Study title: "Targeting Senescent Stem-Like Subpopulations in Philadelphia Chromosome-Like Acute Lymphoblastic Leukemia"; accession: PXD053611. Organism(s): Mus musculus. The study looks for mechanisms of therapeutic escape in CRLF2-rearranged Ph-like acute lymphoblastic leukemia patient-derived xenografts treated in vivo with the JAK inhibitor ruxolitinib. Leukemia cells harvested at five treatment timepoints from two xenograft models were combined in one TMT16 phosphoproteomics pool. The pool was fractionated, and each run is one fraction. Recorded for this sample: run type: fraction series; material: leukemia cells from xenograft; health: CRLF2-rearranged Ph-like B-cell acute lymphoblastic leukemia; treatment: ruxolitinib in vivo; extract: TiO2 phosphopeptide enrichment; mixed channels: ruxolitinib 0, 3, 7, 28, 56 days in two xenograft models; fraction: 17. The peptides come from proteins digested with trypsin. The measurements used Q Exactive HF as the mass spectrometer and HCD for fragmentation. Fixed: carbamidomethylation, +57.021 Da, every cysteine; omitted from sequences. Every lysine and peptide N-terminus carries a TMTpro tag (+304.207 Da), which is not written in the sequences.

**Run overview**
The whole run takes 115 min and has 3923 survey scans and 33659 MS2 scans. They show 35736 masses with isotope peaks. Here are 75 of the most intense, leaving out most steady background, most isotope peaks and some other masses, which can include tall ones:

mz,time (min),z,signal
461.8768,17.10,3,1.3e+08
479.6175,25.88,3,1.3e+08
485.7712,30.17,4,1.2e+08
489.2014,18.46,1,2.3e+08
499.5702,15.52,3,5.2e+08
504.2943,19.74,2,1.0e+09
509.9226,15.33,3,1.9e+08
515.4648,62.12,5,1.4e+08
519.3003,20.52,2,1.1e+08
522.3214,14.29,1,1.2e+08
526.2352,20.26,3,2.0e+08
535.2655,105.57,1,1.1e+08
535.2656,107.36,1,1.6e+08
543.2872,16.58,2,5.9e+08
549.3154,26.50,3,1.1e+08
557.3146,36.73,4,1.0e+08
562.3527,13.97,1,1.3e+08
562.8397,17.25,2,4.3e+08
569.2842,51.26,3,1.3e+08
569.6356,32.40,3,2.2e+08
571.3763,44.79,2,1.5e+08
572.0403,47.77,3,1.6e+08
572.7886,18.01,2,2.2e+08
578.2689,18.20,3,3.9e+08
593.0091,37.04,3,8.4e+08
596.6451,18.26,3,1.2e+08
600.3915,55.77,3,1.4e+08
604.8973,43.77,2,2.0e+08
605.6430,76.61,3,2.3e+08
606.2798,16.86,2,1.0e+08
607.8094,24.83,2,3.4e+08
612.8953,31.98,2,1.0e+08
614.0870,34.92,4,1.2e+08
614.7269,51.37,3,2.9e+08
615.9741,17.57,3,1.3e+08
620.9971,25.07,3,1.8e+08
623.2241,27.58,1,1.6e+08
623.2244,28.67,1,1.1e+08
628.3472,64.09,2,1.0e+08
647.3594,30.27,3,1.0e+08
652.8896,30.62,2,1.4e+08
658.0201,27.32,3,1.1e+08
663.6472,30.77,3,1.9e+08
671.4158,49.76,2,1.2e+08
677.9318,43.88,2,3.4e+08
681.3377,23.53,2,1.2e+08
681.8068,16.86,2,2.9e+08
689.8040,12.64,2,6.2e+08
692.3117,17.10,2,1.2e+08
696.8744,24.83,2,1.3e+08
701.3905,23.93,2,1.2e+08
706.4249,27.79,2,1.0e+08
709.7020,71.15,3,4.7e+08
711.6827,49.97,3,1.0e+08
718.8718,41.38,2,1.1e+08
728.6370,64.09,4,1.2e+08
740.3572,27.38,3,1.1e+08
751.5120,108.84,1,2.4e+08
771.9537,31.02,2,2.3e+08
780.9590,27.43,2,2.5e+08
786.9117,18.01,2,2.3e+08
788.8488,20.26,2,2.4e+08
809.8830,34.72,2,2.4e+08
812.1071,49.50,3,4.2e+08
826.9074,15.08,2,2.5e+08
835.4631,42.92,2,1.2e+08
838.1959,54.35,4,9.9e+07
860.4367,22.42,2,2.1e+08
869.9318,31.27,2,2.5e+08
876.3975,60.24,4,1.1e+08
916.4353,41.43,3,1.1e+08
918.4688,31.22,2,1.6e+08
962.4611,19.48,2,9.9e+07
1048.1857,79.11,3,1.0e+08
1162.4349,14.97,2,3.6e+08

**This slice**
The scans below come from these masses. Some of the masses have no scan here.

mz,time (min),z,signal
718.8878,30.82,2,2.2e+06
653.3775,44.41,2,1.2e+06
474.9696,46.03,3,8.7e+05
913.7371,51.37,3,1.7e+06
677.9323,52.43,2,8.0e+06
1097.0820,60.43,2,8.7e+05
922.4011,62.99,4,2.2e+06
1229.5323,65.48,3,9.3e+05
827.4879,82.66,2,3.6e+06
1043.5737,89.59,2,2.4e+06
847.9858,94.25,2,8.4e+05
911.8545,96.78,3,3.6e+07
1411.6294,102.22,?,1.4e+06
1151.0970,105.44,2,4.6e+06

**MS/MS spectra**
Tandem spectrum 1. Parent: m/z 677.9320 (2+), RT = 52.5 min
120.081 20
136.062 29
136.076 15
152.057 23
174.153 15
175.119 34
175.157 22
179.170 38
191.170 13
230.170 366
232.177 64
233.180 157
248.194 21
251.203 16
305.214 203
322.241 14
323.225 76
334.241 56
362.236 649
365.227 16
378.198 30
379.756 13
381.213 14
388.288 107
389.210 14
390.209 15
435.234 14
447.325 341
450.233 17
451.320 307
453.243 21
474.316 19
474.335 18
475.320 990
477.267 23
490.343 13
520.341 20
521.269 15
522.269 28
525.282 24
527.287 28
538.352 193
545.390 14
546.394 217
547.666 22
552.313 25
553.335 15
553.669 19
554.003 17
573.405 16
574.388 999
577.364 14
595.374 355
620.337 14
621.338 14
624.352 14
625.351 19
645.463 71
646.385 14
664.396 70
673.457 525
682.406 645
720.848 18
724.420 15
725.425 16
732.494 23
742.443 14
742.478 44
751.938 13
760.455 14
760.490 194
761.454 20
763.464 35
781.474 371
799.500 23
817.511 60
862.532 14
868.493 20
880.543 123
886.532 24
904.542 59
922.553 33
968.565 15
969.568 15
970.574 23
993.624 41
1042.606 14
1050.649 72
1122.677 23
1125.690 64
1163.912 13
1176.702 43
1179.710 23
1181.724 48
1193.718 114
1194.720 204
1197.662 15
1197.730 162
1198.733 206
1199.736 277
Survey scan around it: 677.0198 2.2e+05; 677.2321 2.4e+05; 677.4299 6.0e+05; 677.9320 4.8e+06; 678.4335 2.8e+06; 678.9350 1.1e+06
Candidate: GLVVSGSK, 99%
Labelled peaks: 451.320 [y1], 538.352 [y2], 595.374 [y3], 682.406 [y4], 781.474 [y5], 880.543 [y6], 993.624 [y7], 362.236 [b1], 475.320 [b2], 574.388 [b3], 673.457 [b4], 760.490 [b5], 817.511 [b6], 904.542 [b7], 520.341 [y2-18], 577.364 [y3-18], 664.396 [y4-18], 763.464 [y5-18], 862.532 [y6-18], 742.478 [b5-18], 799.500 [b6-18], 886.532 [b7-18], 334.241 [a1], 447.325 [a2], 546.394 [a3], 645.463 [a4], 732.494 [a5], 305.214 [cleaved tag]

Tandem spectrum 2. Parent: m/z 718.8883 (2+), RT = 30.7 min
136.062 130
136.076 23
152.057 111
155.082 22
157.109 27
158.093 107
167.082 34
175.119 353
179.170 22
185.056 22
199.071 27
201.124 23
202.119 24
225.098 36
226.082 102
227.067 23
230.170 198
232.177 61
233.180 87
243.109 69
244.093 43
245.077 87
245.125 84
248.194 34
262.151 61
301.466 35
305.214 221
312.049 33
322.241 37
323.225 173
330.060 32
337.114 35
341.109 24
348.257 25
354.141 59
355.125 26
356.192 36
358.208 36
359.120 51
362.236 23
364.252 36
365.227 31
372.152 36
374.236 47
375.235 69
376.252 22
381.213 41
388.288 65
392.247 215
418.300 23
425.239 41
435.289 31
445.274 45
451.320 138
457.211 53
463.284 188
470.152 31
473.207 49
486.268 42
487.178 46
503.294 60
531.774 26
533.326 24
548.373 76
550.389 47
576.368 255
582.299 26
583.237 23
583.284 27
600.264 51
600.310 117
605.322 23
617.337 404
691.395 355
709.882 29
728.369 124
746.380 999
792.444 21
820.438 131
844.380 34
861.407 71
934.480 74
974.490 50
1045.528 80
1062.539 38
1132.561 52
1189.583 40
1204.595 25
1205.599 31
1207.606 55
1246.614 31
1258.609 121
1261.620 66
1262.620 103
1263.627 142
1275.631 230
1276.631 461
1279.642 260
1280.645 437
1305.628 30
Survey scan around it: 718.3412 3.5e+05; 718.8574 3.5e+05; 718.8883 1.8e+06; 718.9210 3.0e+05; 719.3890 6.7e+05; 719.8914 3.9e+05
Candidate: SAIDENQLSR, 99%
Labelled peaks: 175.119 [y1], 262.151 [y2], 375.235 [y3], 503.294 [y4], 617.337 [y5], 746.380 [y6], 861.407 [y7], 974.490 [y8], 1045.528 [y9], 392.247 [b1], 463.284 [b2], 576.368 [b3], 691.395 [b4], 820.438 [b5], 934.480 [b6], 1062.539 [b7], 157.109 [y1-18], 158.093 [y1-17], 245.125 [y2-17], 358.208 [y3-17], 486.268 [y4-17], 600.310 [y5-17], 728.369 [y6-18], 844.380 [y7-17], 445.274 [b2-18], 364.252 [a1], 435.289 [a2], 548.373 [a3], 792.444 [a5], 709.882 [precursor-18^2+], 201.124 [LS internal], 226.082 [EN-18 internal], 227.067 [DE-18 internal], 243.109 [NQ internal], 244.093 [EN internal], 245.077 [DE internal], 341.109 [DEN-18 internal], 354.141 [ENQ-18 internal], 356.192 [NQL internal], 359.120 [DEN internal], 372.152 [ENQ internal], 487.178 [DENQ internal], 305.214 [cleaved tag]

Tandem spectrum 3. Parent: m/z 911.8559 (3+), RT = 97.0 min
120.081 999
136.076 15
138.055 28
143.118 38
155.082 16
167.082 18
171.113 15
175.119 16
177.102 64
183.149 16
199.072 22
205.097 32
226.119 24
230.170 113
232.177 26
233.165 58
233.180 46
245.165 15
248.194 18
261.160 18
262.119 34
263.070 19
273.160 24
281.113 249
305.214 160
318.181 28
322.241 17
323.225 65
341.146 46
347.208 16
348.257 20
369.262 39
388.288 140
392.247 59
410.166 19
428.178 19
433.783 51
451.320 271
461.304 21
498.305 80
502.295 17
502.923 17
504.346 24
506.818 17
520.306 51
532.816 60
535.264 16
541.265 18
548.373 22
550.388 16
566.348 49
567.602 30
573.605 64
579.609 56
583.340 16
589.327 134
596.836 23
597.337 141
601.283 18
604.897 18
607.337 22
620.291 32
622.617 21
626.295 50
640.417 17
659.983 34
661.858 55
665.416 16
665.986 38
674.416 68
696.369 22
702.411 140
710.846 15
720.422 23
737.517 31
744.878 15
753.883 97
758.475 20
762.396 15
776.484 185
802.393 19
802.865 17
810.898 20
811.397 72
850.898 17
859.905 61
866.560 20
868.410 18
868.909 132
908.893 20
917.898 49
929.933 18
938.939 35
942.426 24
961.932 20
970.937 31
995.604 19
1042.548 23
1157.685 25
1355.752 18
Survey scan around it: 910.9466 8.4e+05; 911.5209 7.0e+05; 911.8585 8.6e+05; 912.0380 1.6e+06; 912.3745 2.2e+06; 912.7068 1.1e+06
Candidate: SQSLPGADS(ph)LLAKPIDK with an M+1 precursor, 90%; alternatively SQS(ph)LPGADSLLAKPIDK with an M+1 precursor, 10%
Labelled peaks for the first candidate: 451.320 [y1], 566.348 [y2], 776.484 [y4], 604.897 [y5^2+], 640.417 [y6^2+], 392.247 [b1], 520.306 [b2], 607.337 [b3], 720.422 [b4], 758.475 [y4-18], 502.295 [b2-18], 589.327 [b3-18], 702.411 [b4-18], 1042.548 [b8-18], 1355.752 [b11-98], 305.214 [cleaved tag]

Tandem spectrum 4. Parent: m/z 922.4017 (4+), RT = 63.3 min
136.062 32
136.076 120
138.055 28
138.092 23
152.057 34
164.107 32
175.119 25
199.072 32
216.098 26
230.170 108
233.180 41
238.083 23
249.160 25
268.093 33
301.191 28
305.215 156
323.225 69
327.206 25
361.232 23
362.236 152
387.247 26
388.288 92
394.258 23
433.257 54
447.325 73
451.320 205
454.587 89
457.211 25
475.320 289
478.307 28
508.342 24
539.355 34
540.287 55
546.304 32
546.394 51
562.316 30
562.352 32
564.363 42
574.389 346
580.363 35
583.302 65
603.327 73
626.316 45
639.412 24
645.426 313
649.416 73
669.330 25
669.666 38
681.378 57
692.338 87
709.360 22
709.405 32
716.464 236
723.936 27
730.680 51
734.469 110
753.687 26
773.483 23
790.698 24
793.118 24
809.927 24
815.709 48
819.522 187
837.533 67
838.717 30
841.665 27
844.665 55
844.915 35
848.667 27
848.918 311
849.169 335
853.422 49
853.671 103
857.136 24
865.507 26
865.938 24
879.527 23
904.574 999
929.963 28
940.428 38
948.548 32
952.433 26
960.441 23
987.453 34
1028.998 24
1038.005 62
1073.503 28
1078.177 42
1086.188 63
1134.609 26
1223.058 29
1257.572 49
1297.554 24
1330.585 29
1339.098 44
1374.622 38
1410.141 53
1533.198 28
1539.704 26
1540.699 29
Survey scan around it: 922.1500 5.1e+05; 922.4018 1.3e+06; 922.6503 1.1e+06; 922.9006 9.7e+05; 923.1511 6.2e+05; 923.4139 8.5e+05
Candidate: GLVAAYS(ph)GES(ph)DS(ph)EEEQERGGPEREEK, 95%
Labelled peaks: 451.320 [y1], 580.363 [y2], 709.405 [y3], 865.507 [y4], 433.257 [y4^2+], 546.304 [y6^2+], 603.327 [y8^2+], 681.378 [y9^2+], 454.587 [y9^3+], 809.927 [y11^2+], 540.287 [y11^3+], 583.302 [y12^3+], 626.316 [y13^3+], 669.330 [y14^3+], 362.236 [b1], 475.320 [b2], 574.389 [b3], 645.426 [b4], 716.464 [b5], 879.527 [b6], 562.352 [y2-18], 865.938 [y12-17^2+], 929.963 [y13-18^2+], 1038.005 [y15-98^2+], 948.548 [b7-98], 1134.609 [b9-98], 447.325 [a2], 546.394 [a3], 136.076 [Y immonium], 305.215 [cleaved tag], 669.666 [y14^3+ isotope]

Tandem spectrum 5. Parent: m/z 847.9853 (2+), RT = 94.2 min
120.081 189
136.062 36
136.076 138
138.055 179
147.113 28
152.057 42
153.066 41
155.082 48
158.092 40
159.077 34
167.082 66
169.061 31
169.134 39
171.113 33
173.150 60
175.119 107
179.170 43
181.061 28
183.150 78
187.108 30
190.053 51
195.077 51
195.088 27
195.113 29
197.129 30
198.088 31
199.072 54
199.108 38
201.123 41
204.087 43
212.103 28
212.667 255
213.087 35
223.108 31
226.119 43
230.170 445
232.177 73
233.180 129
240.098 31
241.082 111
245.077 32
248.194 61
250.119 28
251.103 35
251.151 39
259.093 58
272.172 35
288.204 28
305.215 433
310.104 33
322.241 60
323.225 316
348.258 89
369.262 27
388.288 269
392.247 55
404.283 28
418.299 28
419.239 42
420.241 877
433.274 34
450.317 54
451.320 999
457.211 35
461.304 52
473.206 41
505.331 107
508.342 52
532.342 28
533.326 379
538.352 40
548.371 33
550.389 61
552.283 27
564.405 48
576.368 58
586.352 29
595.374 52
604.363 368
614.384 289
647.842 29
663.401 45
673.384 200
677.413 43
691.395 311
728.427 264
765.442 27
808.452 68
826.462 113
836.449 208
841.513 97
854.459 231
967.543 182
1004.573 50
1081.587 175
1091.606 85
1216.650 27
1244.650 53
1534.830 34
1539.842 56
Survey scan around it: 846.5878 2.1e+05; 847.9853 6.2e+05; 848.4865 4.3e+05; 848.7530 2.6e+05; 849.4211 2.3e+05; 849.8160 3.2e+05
Candidate: DLASYLNYK, 99%
Labelled peaks: 451.320 [y1], 614.384 [y2], 728.427 [y3], 841.513 [y4], 1004.573 [y5], 1091.606 [y6], 420.241 [b1], 533.326 [b2], 604.363 [b3], 691.395 [b4], 854.459 [b5], 967.543 [b6], 1081.587 [b7], 1244.650 [b8], 586.352 [b3-18], 673.384 [b4-18], 836.449 [b5-18], 392.247 [a1], 505.331 [a2], 576.368 [a3], 663.401 [a4], 826.462 [a5], 1216.650 [a8], 159.077 [AS internal], 223.108 [SY-28 internal], 251.103 [SY internal], 136.076 [Y immonium], 305.215 [cleaved tag]

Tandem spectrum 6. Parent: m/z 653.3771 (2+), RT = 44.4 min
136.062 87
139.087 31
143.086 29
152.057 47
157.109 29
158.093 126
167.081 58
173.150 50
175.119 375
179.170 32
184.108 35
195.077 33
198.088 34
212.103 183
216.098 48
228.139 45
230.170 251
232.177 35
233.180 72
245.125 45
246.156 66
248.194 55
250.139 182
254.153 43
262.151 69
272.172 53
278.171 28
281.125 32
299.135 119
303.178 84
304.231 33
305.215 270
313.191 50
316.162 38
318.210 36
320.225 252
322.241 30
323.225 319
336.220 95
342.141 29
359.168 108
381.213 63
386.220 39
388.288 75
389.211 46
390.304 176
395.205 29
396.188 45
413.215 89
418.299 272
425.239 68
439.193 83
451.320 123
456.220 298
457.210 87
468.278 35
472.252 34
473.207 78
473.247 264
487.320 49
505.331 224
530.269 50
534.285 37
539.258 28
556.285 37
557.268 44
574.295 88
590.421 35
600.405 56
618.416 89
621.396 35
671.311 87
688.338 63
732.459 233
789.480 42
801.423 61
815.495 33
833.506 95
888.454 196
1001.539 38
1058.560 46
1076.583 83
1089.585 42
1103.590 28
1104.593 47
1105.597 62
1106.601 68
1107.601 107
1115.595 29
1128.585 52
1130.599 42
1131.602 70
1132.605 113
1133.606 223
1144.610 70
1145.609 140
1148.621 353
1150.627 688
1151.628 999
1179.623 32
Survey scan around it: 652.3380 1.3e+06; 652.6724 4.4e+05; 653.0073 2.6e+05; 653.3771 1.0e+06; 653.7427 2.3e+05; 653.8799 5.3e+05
Candidate: LSINTPNSR, 99%
Labelled peaks: 175.119 [y1], 262.151 [y2], 473.247 [y4], 574.295 [y5], 688.338 [y6], 801.423 [y7], 888.454 [y8], 418.299 [b1], 505.331 [b2], 618.416 [b3], 732.459 [b4], 833.506 [b5], 157.109 [y1-18], 158.093 [y1-17], 245.125 [y2-17], 359.168 [y3-17], 456.220 [y4-17], 556.285 [y5-18], 557.268 [y5-17], 671.311 [y6-17], 487.320 [b2-18], 600.405 [b3-18], 815.495 [b5-18], 390.304 [a1], 590.421 [a3], 281.125 [PNS-18 internal], 299.135 [PNS internal], 305.215 [cleaved tag]

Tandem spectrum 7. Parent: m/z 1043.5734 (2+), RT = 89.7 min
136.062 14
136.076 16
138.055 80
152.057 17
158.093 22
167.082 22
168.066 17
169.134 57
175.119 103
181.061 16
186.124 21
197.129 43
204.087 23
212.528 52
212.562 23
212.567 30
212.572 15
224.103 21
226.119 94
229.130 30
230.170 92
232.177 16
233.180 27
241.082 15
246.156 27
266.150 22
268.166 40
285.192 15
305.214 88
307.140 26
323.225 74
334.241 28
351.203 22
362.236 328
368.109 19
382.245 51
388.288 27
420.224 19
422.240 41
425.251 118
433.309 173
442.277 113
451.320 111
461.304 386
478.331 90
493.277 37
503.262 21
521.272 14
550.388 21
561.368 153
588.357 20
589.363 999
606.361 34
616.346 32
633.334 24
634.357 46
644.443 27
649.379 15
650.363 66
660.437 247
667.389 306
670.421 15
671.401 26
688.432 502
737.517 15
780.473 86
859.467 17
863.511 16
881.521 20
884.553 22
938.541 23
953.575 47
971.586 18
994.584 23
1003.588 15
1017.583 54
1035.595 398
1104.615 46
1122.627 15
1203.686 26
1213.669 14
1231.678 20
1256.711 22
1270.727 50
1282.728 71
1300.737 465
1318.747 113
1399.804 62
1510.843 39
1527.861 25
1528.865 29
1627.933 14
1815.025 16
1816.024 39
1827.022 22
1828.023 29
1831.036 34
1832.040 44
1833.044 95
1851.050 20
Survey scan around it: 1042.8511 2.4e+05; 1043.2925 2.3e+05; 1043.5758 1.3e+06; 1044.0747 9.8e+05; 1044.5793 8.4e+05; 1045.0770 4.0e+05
Candidate: GVQVPVS(ph)PGTIPQPVAR, 99%
Labelled peaks: 175.119 [y1], 246.156 [y2], 442.277 [y4], 667.389 [y6], 780.473 [y7], 881.521 [y8], 938.541 [y9], 1035.595 [y10], 362.236 [b1], 461.304 [b2], 589.363 [b3], 688.432 [b4], 884.553 [b6], 158.093 [y1-17], 229.130 [y2-17], 425.251 [y4-17], 650.363 [y6-17], 863.511 [y8-18], 1017.583 [y10-18], 1104.615 [y11-98], 1203.686 [y12-98], 1300.737 [y13-98], 1399.804 [y14-98], 1527.861 [y15-98], 670.421 [b4-18], 671.401 [b4-17], 953.575 [b7-98], 334.241 [a1], 433.309 [a2], 561.368 [a3], 660.437 [a4], 994.584 [precursor-98^2+], 169.134 [VP-28 internal], 197.129 [VP internal], 226.119 [PQ internal], 268.166 [PVA internal], 422.240 [PQPV internal], 493.277 [PQPVA internal], 305.214 [cleaved tag], 1528.865 [y15-98 isotope]

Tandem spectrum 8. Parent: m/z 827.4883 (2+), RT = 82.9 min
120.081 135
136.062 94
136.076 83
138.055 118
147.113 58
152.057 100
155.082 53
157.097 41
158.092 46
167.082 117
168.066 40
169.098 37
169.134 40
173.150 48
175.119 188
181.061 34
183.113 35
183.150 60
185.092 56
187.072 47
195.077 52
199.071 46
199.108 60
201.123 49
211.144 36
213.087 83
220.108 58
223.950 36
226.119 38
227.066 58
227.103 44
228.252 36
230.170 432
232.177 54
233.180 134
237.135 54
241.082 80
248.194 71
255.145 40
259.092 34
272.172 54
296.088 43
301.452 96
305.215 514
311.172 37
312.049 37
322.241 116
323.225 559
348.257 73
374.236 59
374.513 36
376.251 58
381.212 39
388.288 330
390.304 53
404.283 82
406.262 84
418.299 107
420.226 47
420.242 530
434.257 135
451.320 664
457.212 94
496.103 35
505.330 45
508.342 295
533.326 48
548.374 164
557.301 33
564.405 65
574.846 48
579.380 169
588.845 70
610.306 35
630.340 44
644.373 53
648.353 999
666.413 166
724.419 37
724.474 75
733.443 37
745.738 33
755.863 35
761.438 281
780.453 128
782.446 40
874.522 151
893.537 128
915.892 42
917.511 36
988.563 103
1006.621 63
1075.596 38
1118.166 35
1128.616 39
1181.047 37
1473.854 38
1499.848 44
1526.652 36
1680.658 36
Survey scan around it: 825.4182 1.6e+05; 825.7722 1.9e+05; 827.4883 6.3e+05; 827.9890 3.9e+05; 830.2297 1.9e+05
Candidate: DIDILNSAGK, 99%
Labelled peaks: 451.320 [y1], 508.342 [y2], 579.380 [y3], 666.413 [y4], 780.453 [y5], 893.537 [y6], 1006.621 [y7], 420.242 [b1], 533.326 [b2], 648.353 [b3], 761.438 [b4], 874.522 [b5], 988.563 [b6], 1075.596 [b7], 630.340 [b3-18], 1128.616 [b8-18], 505.330 [a2], 733.443 [a4], 305.215 [cleaved tag]

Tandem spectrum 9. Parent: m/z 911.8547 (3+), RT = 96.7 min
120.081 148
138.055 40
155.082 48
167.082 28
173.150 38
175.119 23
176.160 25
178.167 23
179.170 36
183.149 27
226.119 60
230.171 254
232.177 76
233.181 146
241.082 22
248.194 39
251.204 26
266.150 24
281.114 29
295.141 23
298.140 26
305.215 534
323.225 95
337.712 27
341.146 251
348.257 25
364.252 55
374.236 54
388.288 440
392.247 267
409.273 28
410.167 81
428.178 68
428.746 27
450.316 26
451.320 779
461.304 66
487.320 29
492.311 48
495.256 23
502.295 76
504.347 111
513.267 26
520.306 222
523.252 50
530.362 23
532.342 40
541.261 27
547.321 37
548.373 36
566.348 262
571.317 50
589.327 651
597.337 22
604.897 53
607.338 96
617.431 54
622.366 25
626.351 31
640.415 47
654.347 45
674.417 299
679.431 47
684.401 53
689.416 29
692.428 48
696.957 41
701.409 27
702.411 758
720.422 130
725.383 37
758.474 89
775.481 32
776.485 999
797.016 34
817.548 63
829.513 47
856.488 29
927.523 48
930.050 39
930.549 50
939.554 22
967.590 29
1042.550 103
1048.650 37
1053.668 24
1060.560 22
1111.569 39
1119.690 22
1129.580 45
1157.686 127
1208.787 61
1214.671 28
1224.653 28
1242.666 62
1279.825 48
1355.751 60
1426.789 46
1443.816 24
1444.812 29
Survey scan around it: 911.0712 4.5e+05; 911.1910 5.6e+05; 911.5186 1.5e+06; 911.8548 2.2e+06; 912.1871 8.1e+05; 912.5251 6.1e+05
Candidate: SQSLPGADS(ph)LLAKPIDK with an M+1 precursor, 50%; alternatively SQS(ph)LPGADSLLAKPIDK with an M+1 precursor, 50%
Labelled peaks for the first candidate: 451.320 [y1], 566.348 [y2], 679.431 [y3], 776.485 [y4], 1208.787 [y5], 604.897 [y5^2+], 1279.825 [y6], 640.415 [y6^2+], 696.957 [y7^2+], 392.247 [b1], 520.306 [b2], 607.338 [b3], 720.422 [b4], 1060.560 [b8], 758.474 [y4-18], 502.295 [b2-18], 589.327 [b3-18], 702.411 [b4-18], 856.488 [b6-18], 927.523 [b7-18], 1042.550 [b8-18], 1129.580 [b9-98], 1242.666 [b10-98], 1355.751 [b11-98], 1426.789 [b12-98], 930.050 [b13-98^2+], 364.252 [a1], 492.311 [a2], 692.428 [a4], 155.082 [PG internal], 226.119 [PGA internal], 341.146 [PGAD internal], 504.347 [AK internal], 530.362 [KP internal], 617.431 [LAK internal], 305.215 [cleaved tag], 930.549 [b13-98^2+ isotope]

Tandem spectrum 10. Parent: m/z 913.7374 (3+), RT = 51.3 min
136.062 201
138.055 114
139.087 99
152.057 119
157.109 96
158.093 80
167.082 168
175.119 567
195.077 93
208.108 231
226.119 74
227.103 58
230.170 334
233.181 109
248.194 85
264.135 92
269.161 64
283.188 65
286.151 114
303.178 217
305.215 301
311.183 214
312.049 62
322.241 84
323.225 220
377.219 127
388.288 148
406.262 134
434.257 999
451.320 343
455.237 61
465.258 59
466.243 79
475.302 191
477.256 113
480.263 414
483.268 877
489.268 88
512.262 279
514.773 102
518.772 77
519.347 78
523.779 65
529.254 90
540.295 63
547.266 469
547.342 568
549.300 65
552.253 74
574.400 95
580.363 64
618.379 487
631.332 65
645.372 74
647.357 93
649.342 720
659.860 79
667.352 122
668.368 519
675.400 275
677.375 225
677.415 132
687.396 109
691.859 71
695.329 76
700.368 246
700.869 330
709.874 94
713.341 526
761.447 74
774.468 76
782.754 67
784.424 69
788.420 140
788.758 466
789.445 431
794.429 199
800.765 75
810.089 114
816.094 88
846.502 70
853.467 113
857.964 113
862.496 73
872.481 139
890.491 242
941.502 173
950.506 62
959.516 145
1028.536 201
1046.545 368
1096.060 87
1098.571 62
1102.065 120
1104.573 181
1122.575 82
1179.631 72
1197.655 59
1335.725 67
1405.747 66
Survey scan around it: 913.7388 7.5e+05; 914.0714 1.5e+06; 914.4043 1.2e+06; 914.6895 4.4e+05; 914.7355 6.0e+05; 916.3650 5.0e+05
Candidate: ELAGNTSS(ph)PPLS(ph)PGRPS(ph)PM(ox)QR, 90%; alternatively ELAGNTS(ph)SPPLS(ph)PGRPS(ph)PM(ox)QR, 5%
Labelled peaks for the first candidate: 175.119 [y1], 303.178 [y2], 547.266 [y4], 434.257 [b1], 547.342 [b2], 618.379 [b3], 675.400 [b4], 789.445 [b5], 890.491 [b6], 157.109 [y1-18], 158.093 [y1-17], 286.151 [y2-17], 483.268 [y4-64], 529.254 [y4-18], 713.341 [y6-98], 512.262 [y9-98^2+], 872.481 [b6-18], 959.516 [b7-18], 1046.545 [b8-98], 406.262 [a1], 519.347 [a2], 761.447 [a5], 862.496 [a6], 311.183 [PGR internal], 305.215 [cleaved tag]

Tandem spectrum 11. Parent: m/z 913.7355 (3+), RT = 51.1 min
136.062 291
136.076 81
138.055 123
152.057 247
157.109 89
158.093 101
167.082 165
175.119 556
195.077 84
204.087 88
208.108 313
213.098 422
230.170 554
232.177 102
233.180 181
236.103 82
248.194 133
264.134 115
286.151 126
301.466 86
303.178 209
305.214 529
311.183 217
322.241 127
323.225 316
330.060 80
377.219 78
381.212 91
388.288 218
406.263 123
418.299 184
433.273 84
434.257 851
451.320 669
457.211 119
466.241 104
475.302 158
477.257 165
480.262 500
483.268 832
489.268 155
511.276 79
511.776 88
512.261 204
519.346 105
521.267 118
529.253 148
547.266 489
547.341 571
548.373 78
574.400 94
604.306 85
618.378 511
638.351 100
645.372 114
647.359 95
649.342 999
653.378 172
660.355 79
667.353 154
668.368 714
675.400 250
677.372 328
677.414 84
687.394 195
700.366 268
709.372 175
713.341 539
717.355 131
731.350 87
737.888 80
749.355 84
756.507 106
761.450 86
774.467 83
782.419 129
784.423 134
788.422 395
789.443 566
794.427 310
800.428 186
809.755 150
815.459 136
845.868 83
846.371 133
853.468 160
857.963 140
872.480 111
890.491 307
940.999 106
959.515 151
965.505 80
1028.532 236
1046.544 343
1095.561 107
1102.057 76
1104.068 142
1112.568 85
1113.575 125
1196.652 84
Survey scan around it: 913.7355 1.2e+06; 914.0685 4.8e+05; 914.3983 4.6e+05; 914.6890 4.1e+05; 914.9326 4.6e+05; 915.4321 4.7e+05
Same precursor as scan 10 and at about the same time. The peaks in common include scan 10's b2, b3, b4, b5, b6, y1, y2 and y4.
Candidate: ELAGNTSS(ph)PPLS(ph)PGRPS(ph)PM(ox)QR, 85%; alternatively ELAGNTS(ph)SPPLS(ph)PGRPS(ph)PM(ox)QR, 10%
Labelled peaks for the first candidate: 175.119 [y1], 303.178 [y2], 547.266 [y4], 434.257 [b1], 547.341 [b2], 618.378 [b3], 675.400 [b4], 789.443 [b5], 890.491 [b6], 157.109 [y1-18], 158.093 [y1-17], 286.151 [y2-17], 483.268 [y4-64], 529.253 [y4-18], 713.341 [y6-98], 512.261 [y9-98^2+], 749.355 [y13-98^2+], 872.480 [b6-18], 959.515 [b7-18], 1046.544 [b8-98], 406.263 [a1], 519.346 [a2], 761.450 [a5], 311.183 [PGR internal], 305.214 [cleaved tag]

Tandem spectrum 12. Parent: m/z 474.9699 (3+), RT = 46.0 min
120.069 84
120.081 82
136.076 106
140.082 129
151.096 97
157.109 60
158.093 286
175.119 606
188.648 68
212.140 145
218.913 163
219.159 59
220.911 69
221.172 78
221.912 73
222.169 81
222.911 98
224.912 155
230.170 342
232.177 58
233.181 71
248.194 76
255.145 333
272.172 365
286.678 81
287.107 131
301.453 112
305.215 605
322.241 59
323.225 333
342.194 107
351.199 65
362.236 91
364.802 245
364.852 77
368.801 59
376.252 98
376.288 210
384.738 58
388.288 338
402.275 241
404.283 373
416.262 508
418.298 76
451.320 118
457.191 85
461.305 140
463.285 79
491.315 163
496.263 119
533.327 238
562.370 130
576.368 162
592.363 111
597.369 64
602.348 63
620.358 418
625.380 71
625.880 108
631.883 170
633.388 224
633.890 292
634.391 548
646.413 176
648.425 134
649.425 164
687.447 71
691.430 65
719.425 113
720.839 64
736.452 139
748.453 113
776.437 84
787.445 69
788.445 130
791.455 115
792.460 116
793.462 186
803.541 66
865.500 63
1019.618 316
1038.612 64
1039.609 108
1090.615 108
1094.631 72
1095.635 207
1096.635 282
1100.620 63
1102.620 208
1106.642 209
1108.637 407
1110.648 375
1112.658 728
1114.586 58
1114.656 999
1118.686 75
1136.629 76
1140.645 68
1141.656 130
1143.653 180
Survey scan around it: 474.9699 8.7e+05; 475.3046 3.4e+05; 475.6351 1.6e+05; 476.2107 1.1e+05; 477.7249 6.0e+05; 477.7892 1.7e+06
Candidate: VSEVKPR, 65%; alternatively VSEKVPR, 15%
Labelled peaks for the first candidate: 175.119 [y1], 272.172 [y2], 803.541 [y4], 402.275 [y4^2+], 1019.618 [y6], 404.283 [b1], 491.315 [b2], 620.358 [b3], 719.425 [b4], 576.368 [b5^2+], 157.109 [y1-18], 158.093 [y1-17], 255.145 [y2-17], 687.447 [y3-17], 602.348 [b3-18], 376.288 [a1], 592.363 [a3], 691.430 [a4], 748.453 [SEVK internal], 305.215 [cleaved tag]

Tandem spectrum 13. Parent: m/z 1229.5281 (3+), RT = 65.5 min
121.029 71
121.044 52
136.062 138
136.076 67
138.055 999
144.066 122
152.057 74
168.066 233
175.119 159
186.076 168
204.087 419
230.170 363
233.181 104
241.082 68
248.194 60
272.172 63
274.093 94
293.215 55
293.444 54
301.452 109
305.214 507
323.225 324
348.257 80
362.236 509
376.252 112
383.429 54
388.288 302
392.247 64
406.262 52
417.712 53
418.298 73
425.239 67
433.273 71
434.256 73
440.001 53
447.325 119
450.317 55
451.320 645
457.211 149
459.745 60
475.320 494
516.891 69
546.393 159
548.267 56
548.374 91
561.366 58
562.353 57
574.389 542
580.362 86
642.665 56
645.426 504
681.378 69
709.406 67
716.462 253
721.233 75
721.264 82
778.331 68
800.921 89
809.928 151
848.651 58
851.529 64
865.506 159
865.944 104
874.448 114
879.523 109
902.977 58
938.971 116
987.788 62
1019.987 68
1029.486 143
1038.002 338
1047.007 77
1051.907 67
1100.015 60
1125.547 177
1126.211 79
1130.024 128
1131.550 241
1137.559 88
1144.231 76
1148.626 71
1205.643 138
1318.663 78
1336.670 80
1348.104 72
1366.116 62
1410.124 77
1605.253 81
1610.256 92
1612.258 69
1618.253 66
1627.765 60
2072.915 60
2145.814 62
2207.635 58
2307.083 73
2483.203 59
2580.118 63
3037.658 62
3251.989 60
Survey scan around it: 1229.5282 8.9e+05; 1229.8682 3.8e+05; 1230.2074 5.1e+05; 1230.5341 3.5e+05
The same neutral mass as scan 4, at another charge, but 2 min later. Recurring here: that scan's b5, b6, y1, y2, y3, y4, y9^2+ and y11^2+.
Candidate: GLVAAYS(ph)GES(ph)DS(ph)EEEQERGGPEREEK, 80%; alternatively GLVAAY(ph)S(ph)GESDS(ph)EEEQERGGPEREEK, 5%
Labelled peaks for the first candidate: 451.320 [y1], 580.362 [y2], 709.406 [y3], 865.506 [y4], 1148.626 [y7], 1205.643 [y8], 681.378 [y9^2+], 809.928 [y11^2+], 874.448 [y12^2+], 938.971 [y13^2+], 362.236 [b1], 475.320 [b2], 574.389 [b3], 645.426 [b4], 716.462 [b5], 879.523 [b6], 562.353 [y2-18], 800.921 [y11-18^2+], 865.944 [y12-17^2+], 1038.002 [y15-98^2+], 447.325 [a2], 546.393 [a3], 851.529 [a6], 136.076 [Y immonium], 305.214 [cleaved tag]

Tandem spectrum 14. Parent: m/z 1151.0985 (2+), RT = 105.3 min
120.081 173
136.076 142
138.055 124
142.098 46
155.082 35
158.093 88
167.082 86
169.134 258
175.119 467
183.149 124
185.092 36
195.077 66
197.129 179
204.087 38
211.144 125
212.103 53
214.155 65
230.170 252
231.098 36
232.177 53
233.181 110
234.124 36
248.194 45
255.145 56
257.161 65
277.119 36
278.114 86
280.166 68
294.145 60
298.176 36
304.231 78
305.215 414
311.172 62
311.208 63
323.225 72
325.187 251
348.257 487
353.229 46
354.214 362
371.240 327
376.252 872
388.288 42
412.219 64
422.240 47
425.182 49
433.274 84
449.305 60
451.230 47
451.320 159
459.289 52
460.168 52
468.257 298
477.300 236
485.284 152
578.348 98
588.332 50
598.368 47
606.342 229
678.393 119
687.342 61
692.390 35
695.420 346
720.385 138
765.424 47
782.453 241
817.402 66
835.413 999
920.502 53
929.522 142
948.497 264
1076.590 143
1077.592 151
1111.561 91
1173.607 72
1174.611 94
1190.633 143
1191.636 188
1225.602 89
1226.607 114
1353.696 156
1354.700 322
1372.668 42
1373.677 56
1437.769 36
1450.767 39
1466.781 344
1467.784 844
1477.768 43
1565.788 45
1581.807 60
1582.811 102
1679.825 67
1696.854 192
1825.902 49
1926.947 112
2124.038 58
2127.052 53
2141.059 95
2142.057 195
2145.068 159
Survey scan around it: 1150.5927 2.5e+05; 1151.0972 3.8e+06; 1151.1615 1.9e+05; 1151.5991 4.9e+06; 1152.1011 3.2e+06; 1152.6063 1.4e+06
Candidate: ATENDIYNFFSPLNPVR, 99%
Labelled peaks: 175.119 [y1], 371.240 [y3], 485.284 [y4], 598.368 [y5], 695.420 [y6], 782.453 [y7], 929.522 [y8], 1076.590 [y9], 1190.633 [y10], 1353.696 [y11], 1466.781 [y12], 1581.807 [y13], 376.252 [b1], 477.300 [b2], 606.342 [b3], 720.385 [b4], 835.413 [b5], 948.497 [b6], 1111.561 [b7], 1225.602 [b8], 1372.668 [b9], 158.093 [y1-17], 257.161 [y2-17], 353.229 [y3-18], 354.214 [y3-17], 468.257 [y4-17], 678.393 [y6-17], 765.424 [y7-17], 1173.607 [y10-17], 459.289 [b2-18], 588.332 [b3-18], 817.402 [b5-18], 348.257 [a1], 449.305 [a2], 578.348 [a3], 692.390 [a4], 920.502 [a6], 167.082 [SP-18 internal], 169.134 [PV-28 internal], 183.149 [PL-28 internal], 185.092 [SP internal], 197.129 [PV internal], 211.144 [PL internal], 212.103 [NP internal], 231.098 [TE internal], 278.114 [YN internal], 280.166 [SPL-18 internal], 298.176 [SPL internal], 311.172 [NPV internal], 325.187 [PLN internal], 412.219 [SPLN internal], 422.240 [PLNP internal], 425.182 [YNF internal], 460.168 [TEND internal], 120.081 [F immonium], 136.076 [Y immonium], 305.215 [cleaved tag], 1077.592 [y9 isotope], 1174.611 [y10-17 isotope], 1191.636 [y10 isotope], 1226.607 [b8 isotope], 1373.677 [b9 isotope], 1582.811 [y13 isotope]

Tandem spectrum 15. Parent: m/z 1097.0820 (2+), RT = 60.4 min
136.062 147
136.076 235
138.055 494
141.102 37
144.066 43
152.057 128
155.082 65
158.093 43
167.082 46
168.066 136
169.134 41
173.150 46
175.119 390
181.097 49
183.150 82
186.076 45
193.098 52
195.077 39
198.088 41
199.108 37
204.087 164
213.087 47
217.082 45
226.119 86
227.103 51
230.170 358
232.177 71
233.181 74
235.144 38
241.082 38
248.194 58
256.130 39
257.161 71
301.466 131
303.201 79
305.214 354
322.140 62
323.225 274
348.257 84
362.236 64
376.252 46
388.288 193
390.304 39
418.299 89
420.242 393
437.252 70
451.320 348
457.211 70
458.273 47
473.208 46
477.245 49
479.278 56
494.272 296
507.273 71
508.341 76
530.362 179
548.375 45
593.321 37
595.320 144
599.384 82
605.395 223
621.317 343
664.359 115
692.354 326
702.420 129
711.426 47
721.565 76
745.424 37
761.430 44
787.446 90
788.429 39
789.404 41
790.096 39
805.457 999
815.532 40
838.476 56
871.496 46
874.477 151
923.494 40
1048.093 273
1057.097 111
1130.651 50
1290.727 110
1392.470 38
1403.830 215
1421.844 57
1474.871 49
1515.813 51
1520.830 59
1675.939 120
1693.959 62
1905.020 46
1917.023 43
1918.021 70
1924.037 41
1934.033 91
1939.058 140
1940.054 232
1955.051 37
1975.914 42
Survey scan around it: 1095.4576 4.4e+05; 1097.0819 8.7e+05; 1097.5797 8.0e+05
Candidate: DSNAPKS(ph)PLTGYVR, 99%
Labelled peaks: 175.119 [y1], 437.252 [y3], 494.272 [y4], 595.320 [y5], 805.457 [y7], 420.242 [b1], 507.273 [b2], 621.317 [b3], 692.354 [b4], 789.404 [b5], 158.093 [y1-17], 257.161 [y2-17], 477.245 [y4-17], 787.446 [y7-18], 788.429 [y7-17], 874.477 [y8-98], 1403.830 [y10-98], 702.420 [y10-98^2+], 1474.871 [y11-98], 1675.939 [y13-98], 838.476 [y13-98^2+], 1290.727 [b7-98], 479.278 [a2], 593.321 [a3], 664.359 [a4], 1048.093 [precursor-98^2+], 322.140 [TGY internal], 530.362 [PK internal], 136.076 [Y immonium], 305.214 [cleaved tag]

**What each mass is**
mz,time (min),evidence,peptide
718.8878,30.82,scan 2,SAIDENQLSR
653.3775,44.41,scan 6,LSINTPNSR
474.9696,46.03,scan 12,VSEVKPR (uncertain)
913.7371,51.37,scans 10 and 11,ELAGNTSS(ph)PPLS(ph)PGRPS(ph)PM(ox)QR (site uncertain)
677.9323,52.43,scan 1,GLVVSGSK
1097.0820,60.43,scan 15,DSNAPKS(ph)PLTGYVR
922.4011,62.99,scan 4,GLVAAYS(ph)GES(ph)DS(ph)EEEQERGGPEREEK
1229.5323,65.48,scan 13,GLVAAYS(ph)GES(ph)DS(ph)EEEQERGGPEREEK (site uncertain)
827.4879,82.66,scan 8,DIDILNSAGK
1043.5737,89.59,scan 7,GVQVPVS(ph)PGTIPQPVAR
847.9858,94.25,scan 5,DLASYLNYK
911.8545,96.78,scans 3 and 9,SQSLPGADS(ph)LLAKPIDK with an M+1 precursor (site uncertain)
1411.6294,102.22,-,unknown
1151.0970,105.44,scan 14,ATENDIYNFFSPLNPVR